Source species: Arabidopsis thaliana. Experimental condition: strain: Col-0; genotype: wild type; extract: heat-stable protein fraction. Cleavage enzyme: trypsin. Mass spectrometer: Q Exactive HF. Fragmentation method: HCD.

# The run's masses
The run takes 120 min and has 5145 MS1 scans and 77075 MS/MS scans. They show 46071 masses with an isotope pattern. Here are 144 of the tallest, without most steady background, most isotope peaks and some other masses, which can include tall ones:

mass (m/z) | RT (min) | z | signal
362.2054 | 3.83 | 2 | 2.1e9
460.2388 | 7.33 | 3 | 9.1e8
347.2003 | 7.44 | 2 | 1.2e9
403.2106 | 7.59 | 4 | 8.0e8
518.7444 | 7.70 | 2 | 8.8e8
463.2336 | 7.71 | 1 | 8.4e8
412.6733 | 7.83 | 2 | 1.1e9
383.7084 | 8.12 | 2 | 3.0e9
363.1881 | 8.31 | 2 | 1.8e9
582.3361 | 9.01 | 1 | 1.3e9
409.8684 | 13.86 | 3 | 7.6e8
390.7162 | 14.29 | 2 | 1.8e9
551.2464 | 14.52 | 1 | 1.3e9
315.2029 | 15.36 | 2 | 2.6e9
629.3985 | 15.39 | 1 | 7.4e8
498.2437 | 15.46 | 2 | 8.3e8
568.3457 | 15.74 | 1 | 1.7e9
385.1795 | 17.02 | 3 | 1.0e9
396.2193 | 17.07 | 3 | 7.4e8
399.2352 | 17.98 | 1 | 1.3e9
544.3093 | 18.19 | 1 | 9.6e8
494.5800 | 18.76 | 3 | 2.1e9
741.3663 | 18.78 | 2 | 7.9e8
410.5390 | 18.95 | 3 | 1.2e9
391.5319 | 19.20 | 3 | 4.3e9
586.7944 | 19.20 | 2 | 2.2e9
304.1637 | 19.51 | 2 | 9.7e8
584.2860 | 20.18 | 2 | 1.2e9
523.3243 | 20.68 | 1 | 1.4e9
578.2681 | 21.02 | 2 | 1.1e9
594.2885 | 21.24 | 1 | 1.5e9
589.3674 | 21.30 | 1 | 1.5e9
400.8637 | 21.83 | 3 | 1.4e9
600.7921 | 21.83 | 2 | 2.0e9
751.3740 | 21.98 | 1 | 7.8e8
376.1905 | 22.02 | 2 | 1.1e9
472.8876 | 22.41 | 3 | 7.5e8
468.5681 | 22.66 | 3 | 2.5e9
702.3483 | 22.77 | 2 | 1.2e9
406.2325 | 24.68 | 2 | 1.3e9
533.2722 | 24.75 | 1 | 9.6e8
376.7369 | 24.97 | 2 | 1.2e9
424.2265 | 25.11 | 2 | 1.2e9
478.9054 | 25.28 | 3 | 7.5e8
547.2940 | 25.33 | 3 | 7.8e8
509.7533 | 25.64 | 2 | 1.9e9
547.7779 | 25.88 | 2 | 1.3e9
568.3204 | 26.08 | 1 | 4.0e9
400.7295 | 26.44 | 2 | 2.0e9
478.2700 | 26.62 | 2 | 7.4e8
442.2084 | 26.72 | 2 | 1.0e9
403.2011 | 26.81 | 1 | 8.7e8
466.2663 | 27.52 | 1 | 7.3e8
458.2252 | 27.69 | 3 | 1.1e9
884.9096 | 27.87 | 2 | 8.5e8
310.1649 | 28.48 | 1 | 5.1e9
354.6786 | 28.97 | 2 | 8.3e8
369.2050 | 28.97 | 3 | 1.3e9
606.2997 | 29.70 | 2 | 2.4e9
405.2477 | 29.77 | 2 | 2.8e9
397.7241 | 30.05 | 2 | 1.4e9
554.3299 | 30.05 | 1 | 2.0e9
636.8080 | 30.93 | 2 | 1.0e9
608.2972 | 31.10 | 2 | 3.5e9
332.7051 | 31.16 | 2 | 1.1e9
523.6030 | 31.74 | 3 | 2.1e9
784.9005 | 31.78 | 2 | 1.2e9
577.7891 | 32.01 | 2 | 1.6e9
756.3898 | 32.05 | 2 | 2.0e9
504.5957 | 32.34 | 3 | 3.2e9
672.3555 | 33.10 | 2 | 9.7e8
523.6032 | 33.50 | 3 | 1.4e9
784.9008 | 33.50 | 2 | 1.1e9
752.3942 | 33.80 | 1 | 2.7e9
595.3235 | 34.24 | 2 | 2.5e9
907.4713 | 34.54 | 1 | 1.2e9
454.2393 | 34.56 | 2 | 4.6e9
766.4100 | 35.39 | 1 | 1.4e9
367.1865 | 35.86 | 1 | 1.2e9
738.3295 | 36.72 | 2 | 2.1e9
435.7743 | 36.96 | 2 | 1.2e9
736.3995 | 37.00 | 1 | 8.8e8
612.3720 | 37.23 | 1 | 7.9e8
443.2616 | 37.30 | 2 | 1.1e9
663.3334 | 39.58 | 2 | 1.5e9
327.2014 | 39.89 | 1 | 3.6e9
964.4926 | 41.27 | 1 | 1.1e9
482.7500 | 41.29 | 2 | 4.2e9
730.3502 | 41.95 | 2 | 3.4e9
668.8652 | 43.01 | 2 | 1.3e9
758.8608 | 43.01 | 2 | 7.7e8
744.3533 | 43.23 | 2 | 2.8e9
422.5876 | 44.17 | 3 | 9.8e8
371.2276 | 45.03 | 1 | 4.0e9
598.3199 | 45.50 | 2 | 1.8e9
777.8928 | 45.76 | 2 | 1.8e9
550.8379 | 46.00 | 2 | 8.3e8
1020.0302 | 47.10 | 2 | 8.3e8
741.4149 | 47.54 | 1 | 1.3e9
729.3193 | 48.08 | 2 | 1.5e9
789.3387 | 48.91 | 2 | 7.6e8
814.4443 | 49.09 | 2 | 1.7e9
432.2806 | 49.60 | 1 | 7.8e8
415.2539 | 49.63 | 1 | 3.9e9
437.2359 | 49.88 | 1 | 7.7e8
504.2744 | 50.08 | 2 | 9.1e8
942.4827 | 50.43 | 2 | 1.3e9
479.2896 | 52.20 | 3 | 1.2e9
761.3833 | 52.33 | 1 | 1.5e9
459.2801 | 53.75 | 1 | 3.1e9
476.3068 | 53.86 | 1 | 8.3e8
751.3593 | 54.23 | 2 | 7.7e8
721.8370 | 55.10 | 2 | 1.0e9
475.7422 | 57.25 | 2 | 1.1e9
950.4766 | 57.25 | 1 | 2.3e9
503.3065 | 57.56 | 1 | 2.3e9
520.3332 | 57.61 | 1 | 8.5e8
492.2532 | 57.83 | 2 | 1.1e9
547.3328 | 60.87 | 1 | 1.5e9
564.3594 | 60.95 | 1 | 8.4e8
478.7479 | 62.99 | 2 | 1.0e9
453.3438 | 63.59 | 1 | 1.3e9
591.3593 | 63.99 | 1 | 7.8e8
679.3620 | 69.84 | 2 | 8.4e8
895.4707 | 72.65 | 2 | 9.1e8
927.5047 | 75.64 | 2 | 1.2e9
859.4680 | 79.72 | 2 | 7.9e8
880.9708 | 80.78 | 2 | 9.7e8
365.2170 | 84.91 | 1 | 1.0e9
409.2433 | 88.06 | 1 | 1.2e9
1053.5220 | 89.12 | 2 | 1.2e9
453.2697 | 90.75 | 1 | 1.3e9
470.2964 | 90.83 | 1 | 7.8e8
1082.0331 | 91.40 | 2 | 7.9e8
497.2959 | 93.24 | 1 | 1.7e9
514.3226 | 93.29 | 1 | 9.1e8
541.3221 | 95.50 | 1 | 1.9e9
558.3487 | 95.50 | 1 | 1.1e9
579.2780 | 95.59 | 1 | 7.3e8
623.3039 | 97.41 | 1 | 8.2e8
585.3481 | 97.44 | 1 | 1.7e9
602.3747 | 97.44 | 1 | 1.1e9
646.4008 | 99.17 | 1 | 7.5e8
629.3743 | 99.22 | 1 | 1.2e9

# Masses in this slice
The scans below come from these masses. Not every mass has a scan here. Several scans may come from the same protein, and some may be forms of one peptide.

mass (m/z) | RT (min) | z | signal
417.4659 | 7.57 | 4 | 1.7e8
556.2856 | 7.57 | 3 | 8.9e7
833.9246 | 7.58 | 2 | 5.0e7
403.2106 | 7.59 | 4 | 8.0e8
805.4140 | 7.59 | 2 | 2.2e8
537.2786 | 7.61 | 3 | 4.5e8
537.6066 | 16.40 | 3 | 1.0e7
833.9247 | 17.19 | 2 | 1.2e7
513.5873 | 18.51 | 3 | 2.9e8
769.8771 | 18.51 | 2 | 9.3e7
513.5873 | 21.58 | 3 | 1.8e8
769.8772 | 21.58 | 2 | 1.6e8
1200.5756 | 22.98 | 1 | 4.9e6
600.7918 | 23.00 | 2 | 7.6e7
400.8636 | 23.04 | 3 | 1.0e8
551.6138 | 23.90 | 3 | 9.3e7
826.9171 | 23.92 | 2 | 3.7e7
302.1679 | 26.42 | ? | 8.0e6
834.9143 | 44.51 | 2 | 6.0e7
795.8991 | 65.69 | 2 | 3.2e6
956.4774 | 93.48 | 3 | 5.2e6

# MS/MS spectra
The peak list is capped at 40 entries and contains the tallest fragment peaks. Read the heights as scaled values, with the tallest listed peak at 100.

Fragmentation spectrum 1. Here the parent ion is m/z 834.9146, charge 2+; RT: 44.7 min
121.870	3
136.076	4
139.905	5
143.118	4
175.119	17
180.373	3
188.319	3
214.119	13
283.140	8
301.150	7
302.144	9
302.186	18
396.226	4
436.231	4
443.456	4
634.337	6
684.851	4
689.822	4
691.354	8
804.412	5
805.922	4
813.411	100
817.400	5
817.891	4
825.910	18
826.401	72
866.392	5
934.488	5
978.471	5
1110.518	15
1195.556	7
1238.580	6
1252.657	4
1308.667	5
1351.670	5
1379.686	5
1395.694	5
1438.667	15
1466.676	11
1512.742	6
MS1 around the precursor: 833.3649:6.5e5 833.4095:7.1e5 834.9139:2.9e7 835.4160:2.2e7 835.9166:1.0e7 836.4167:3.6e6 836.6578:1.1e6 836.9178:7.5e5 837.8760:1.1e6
Top candidate: no reliable match

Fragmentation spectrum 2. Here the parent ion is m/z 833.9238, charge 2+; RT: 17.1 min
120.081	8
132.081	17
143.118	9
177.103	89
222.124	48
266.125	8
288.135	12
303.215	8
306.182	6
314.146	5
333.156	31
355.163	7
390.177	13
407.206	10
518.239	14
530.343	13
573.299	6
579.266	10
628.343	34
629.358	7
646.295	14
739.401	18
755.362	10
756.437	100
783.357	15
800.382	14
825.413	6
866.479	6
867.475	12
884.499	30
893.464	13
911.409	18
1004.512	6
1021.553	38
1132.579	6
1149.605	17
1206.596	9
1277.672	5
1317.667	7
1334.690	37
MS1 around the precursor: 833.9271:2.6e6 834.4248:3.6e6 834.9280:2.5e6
Top candidate: (+57.02)-FQGQQHQPEQVRK, 75%
From: 2S seed storage protein 4 (AT2S4, P15460), if the peptide is right
Explained peaks: y6 = 756.437; a1 = 177.103; y8 = 1021.553; y11 = 1334.690; b2 = 333.156; y7 = 884.499; b7 = 911.409; y6-17 = 739.401; y9 = 1149.605; b6 = 783.357; b5 = 646.295; b4 = 518.239; b3 = 390.177; y4 = 530.343; y7-17 = 867.475; a6 = 755.362; y2 = 303.215; internal QH = 266.125; Imm-F = 120.081; y11-17 = 1317.667; internal QPE = 355.163; y9-17 = 1132.579; y7-18 = 866.479; precursor-17^2+ = 825.413; internal QGQ = 314.146; y10 = 1277.672

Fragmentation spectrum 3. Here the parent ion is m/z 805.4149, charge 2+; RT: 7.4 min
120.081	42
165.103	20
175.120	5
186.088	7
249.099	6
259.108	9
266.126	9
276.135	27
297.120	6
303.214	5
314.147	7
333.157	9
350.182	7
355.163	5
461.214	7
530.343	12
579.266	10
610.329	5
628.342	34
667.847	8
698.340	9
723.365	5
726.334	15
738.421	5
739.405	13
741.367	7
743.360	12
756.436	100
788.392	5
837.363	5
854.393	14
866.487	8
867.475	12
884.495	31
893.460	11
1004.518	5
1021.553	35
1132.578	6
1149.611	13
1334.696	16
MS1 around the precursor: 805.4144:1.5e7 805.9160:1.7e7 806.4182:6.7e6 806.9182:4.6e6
Top candidate: FQGQQHQPEQVRK, 99%
From: 2S seed storage protein 4 (AT2S4, P15460)
Explained peaks: y6 = 756.436; Imm-F = 120.081; y8 = 1021.553; y7 = 884.495; b2 = 276.135; y11 = 1334.696; b6 = 726.334; b7 = 854.393; y6-17 = 739.405; y9 = 1149.611; y4 = 530.343; y7-17 = 867.475; a6 = 698.340; internal QH = 266.126; b2-17 = 259.108; b3 = 333.157; y11^2+ = 667.847; y7-18 = 866.487; internal QGQ = 314.147; internal QG = 186.088; b4 = 461.214; y9-17 = 1132.578; internal PEQVR = 610.329; y2 = 303.214; internal QPE = 355.163; b7-17 = 837.363; y8-17 = 1004.518; b12-18^2+ = 723.365; y6-18 = 738.421

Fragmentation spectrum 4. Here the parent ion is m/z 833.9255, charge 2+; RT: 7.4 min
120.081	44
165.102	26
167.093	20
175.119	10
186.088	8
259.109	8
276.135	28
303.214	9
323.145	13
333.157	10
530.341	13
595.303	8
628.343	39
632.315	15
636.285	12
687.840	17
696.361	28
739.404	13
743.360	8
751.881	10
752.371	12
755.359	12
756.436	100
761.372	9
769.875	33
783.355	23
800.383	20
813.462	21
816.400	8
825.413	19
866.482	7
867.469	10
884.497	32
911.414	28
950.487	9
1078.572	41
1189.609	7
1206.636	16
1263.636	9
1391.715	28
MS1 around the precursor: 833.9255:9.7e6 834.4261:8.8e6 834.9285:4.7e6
Relative to scan 3, this peptide measures about 57.02 Da heavier. Recurring here: that scan's b2, b3, y2, y4, y6 and y7. Moved by the same mass: scan 3's b6 to 783.355, b7 to 911.414, y8 to 1078.572, y9 to 1206.636, y11 to 1391.715.
Top candidate: FQGQQH(+57.02)QPEQVRK, 90%
From: 2S seed storage protein 4 (AT2S4, P15460)
Explained peaks: y6 = 756.436; Imm-F = 120.081; y8 = 1078.572; y7 = 884.497; y11 = 1391.715; y11^2+ = 696.361; b2 = 276.135; b7 = 911.414; b6 = 783.355; precursor-17^2+ = 825.413; y9 = 1206.636; y6-17 = 739.404; y4 = 530.341; internal QH(+57.02) = 323.145; a6 = 755.359; y7-17 = 867.469; b3 = 333.157; y2 = 303.214; internal QG = 186.088; b2-17 = 259.109; y9-17^2+ = 595.303; y9-17 = 1189.609; y7-18 = 866.482

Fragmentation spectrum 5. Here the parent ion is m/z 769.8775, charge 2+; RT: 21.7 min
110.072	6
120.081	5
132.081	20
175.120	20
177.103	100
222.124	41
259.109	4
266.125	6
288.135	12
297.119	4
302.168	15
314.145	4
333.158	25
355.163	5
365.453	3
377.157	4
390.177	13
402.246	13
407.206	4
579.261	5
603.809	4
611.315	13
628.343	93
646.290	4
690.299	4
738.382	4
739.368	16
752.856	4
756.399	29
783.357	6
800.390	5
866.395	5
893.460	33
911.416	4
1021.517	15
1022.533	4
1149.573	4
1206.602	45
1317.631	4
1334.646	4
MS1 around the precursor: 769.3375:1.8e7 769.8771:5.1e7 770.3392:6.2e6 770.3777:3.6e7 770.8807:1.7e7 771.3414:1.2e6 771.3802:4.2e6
Compared with scan 4, the neutral mass is about 128.10 Da lighter. Recurring here: scan 4's b6 and b7. Moved by the same mass: scan 4's y2 to 175.120 (y1 here), y4 to 402.246 (y3 here), y6 to 628.343 (y5 here), y7 to 756.399 (y6 here).
Top candidate: (+57.02)-FQGQQHQPEQVR, 85%
From: 2S seed storage protein 4 (AT2S4, P15460)
Explained peaks: a1 = 177.103; y5 = 628.343; y10 = 1206.602; y7 = 893.460; y6 = 756.399; b2 = 333.158; y1 = 175.120; y6-17 = 739.368; y8 = 1021.517; y3 = 402.246; b3 = 390.177; y5-17 = 611.315; internal QH = 266.125; b6 = 783.357; Imm-H = 110.072; internal QPE = 355.163; Imm-F = 120.081; internal QGQ = 314.145; y6-18 = 738.382; b7 = 911.416; y11 = 1334.646; b5 = 646.290; y11-17 = 1317.631; y9 = 1149.573; y10^2+ = 603.809

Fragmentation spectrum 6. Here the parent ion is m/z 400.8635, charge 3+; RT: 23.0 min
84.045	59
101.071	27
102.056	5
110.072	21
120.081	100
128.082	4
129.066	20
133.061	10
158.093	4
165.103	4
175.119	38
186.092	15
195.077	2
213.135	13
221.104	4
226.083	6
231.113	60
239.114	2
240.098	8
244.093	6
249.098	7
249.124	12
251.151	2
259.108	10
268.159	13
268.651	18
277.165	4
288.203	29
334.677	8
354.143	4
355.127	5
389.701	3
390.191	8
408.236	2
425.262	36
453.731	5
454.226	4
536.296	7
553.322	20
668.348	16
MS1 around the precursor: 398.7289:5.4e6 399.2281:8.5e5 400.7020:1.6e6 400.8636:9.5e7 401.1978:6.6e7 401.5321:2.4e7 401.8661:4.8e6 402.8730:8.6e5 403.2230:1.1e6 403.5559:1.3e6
Top candidate: EFQQDQHLR, 99%
From: 2S seed storage protein 4 (AT2S4, P15460)
Explained peaks: Imm-F = 120.081; Imm-E-18 = 84.045; y1 = 175.119; y3 = 425.262; y2 = 288.203; Imm-Q = 101.071; Imm-H = 110.072; y4 = 553.322; y4-17^2+ = 268.651; y5 = 668.348; y3^2+ = 213.135; a2 = 249.124; b2-18 = 259.108; y5^2+ = 334.677; y6-17^2+ = 390.191; y4-17 = 536.296; internal QD = 244.093; y7-18^2+ = 453.731; a1 = 102.056; y7-17^2+ = 454.226; y4^2+ = 277.165; y1-17 = 158.093; y6-18^2+ = 389.701; internal HL = 251.151; y3-17 = 408.236

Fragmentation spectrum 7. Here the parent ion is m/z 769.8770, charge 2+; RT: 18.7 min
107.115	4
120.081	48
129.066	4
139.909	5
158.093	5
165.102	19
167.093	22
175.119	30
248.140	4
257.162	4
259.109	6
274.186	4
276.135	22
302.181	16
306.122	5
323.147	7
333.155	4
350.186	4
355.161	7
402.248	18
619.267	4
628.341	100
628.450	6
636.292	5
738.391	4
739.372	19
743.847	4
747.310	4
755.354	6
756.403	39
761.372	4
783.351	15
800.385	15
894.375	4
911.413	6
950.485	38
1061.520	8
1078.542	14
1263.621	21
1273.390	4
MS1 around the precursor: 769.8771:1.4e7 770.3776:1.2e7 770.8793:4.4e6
The same precursor as scan 5, but 3 min earlier. A modification may sit on another residue here, which would move the fragments between the two sites. Shared peaks include that scan's b6, b7, y1, y3, y5 and y6.
Top candidate: FQGQQH(+57.02)QPEQVR, 90%
From: 2S seed storage protein 4 (AT2S4, P15460)
Explained peaks: y5 = 628.341; Imm-F = 120.081; y6 = 756.403; y7 = 950.485; y1 = 175.119; b2 = 276.135; y10 = 1263.621; y6-17 = 739.372; y3 = 402.248; b6 = 783.351; y8 = 1078.542; y8-17 = 1061.520; internal QH(+57.02) = 323.147; internal QPE = 355.161; b7 = 911.413; b2-17 = 259.109; y1-17 = 158.093; y6-18 = 738.391; b3 = 333.155; y2 = 274.186; precursor-17^2+ = 761.372; a2 = 248.140; y2-17 = 257.162

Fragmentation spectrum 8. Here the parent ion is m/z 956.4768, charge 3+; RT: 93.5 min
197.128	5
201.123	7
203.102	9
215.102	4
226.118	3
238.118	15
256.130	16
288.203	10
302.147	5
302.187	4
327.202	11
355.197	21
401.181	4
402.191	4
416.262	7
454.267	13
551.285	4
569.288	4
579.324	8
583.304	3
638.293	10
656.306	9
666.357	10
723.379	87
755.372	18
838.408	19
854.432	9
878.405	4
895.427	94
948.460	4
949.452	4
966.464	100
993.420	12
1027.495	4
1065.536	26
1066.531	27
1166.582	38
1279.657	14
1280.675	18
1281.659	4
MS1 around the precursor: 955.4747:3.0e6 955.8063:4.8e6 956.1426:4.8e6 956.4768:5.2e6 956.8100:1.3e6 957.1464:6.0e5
Top candidate: no peptide assigned

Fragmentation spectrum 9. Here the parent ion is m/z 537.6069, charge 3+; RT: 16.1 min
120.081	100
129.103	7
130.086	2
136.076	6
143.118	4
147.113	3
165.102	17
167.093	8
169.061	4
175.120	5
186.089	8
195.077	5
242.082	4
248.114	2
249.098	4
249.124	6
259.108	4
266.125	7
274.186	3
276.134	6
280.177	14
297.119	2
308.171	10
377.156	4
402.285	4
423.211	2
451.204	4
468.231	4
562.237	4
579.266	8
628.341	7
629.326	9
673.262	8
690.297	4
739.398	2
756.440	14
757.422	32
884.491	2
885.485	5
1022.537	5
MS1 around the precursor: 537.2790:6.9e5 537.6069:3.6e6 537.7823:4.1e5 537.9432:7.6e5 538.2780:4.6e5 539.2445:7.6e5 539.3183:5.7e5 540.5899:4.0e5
Compared with scan 3, this peptide measures about 0.98 Da heavier. Shared peaks include scan 3's b2. Shifted by that mass: scan 3's y6 to 757.422, y7 to 885.485, y8 to 1022.537.
Top candidate: FQGQQHQPEQ(+0.98)VRK, 60% / FQGQQHQ(+0.98)PEQVRK, 30%
The fragments leave the site open.
From: 2S seed storage protein 4 (AT2S4, P15460)
Explained peaks (top candidate): Imm-F = 120.081; y6 = 757.422; internal QG = 186.089; internal QH = 266.125; y1-18 = 129.103; b2 = 276.134; y8 = 1022.537; y7 = 885.485; internal GQQH = 451.204; y3 = 402.285; b2-17 = 259.108; y1 = 147.113; y1-17 = 130.086; y6-18 = 739.398

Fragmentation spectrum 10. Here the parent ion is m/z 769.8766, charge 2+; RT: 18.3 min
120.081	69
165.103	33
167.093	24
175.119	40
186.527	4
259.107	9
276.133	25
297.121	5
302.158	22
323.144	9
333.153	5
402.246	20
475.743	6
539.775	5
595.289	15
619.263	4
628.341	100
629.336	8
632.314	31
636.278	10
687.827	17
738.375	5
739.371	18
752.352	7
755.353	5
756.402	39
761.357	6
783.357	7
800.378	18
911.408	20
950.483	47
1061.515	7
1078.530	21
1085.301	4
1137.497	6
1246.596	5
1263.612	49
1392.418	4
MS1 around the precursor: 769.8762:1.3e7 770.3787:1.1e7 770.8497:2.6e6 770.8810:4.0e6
The same precursor as scan 7 and at about the same time. The peaks in common include scan 7's b7, y1, y3, y5, y6, y7, y8 and y10.
Top candidate: FQGQQH(+57.02)QPEQVR, 90%
From: 2S seed storage protein 4 (AT2S4, P15460)
Explained peaks: y5 = 628.341; Imm-F = 120.081; y10 = 1263.612; y7 = 950.483; y1 = 175.119; y6 = 756.402; y10^2+ = 632.314; b2 = 276.133; y8 = 1078.530; y3 = 402.246; b7 = 911.408; y6-17 = 739.371; y11-17^2+ = 687.827; y9-17^2+ = 595.289; b2-17 = 259.107; internal QH(+57.02) = 323.144; b6 = 783.357; y8-17 = 1061.515; y7^2+ = 475.743; precursor-17^2+ = 761.357; b9 = 1137.497; y10-17 = 1246.596; y8^2+ = 539.775; b3 = 333.153; y6-18 = 738.375; a6 = 755.353

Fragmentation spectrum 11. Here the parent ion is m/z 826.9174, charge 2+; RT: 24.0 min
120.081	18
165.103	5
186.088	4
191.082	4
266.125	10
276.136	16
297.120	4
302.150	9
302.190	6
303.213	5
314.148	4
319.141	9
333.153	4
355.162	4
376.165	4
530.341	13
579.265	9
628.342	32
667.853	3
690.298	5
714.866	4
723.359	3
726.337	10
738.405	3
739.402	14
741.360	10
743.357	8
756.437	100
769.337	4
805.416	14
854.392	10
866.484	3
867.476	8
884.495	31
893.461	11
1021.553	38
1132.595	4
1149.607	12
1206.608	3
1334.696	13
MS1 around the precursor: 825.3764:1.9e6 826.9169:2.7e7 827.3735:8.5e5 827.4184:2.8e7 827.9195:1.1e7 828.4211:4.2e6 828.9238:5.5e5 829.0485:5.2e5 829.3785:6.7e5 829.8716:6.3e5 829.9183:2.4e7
Against scan 3, this peptide measures about 43.01 Da heavier. Recurring here: scan 3's y2, y4, y6, y7, y8, y9, y11 and y11^2+. Shifted by that mass: that scan's b2 to 319.141, b3 to 376.165, b6 to 769.337.
Top candidate: (+43.01)-FQGQQHQPEQVRK, 90%
From: 2S seed storage protein 4 (AT2S4, P15460)
Explained peaks: y6 = 756.437; y8 = 1021.553; y7 = 884.495; Imm-F = 120.081; y6-17 = 739.402; y11 = 1334.696; y4 = 530.341; y9 = 1149.607; internal QH = 266.125; b2 = 319.141; y7-17 = 867.476; y2 = 303.213; internal QG = 186.088; internal QGQ = 314.148; internal QPE = 355.162; b1 = 191.082; y9-17 = 1132.595; b3 = 376.165; b6 = 769.337; y12-17^2+ = 723.359; y7-18 = 866.484; y11^2+ = 667.853

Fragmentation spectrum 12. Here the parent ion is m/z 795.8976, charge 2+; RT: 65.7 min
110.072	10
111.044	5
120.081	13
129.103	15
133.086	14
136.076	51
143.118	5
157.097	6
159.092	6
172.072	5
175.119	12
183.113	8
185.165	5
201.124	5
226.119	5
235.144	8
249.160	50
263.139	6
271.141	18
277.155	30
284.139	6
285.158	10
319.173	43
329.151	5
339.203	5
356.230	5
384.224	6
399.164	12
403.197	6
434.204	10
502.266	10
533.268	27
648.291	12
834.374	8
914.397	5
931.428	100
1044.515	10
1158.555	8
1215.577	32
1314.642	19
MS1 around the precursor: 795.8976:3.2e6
Top candidate: IYVGNLPWDVDSGR, 99%
From: RNA-binding protein CP31B, chloroplastic (CP31B, Q9FGS0)
Explained peaks: y8 = 931.428; Imm-Y = 136.076; a2 = 249.160; y3 = 319.173; y11 = 1215.577; b2 = 277.155; y5 = 533.268; y12 = 1314.642; internal VGN = 271.141; internal VG-28 = 129.103; y6 = 648.291; y1 = 175.119; internal PWD = 399.164; y4 = 434.204; y9 = 1044.515; internal GNL = 285.158; internal YV-28 = 235.144; y7 = 834.374; y10 = 1158.555; internal VGNL = 384.224; internal YV = 263.139; internal VG = 157.097; internal PW = 284.139; Imm-W = 159.092; internal GN = 172.072; y8-17 = 914.397

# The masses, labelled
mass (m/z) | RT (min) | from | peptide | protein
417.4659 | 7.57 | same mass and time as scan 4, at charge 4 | FQGQQH(+57.02)QPEQVRK | AT2S4
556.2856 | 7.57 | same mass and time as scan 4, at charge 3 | FQGQQH(+57.02)QPEQVRK | AT2S4
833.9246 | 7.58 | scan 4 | FQGQQH(+57.02)QPEQVRK | AT2S4
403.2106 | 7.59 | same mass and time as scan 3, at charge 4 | FQGQQHQPEQVRK | AT2S4
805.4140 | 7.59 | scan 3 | FQGQQHQPEQVRK | AT2S4
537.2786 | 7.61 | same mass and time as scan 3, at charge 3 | FQGQQHQPEQVRK | AT2S4
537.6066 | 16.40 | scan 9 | FQGQQHQPEQ(+0.98)VRK (site uncertain) | AT2S4
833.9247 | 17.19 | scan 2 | (+57.02)-FQGQQHQPEQVRK (uncertain) | AT2S4, if the peptide is right
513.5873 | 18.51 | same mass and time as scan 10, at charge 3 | FQGQQH(+57.02)QPEQVR | AT2S4
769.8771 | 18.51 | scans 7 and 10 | FQGQQH(+57.02)QPEQVR | AT2S4
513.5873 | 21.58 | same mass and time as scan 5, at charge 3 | (+57.02)-FQGQQHQPEQVR | AT2S4
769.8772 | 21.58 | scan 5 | (+57.02)-FQGQQHQPEQVR | AT2S4
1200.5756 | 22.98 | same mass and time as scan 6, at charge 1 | EFQQDQHLR | AT2S4
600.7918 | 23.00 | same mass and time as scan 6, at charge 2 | EFQQDQHLR | AT2S4
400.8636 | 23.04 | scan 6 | EFQQDQHLR | AT2S4
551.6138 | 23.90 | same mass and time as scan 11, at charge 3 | (+43.01)-FQGQQHQPEQVRK | AT2S4
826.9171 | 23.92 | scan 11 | (+43.01)-FQGQQHQPEQVRK | AT2S4
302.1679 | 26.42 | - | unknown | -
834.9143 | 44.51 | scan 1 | unknown | -
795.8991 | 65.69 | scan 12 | IYVGNLPWDVDSGR | CP31B
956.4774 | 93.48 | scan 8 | unknown | -

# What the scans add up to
- Scans 3, 4, 5, 6, 7, 9, 10 and 11: 3 peptides of 2S seed storage protein 4 (AT2S4, P15460). These scans cover residues 48-56 and 123-135 of its 166 residues. Scan 2 may belong here too.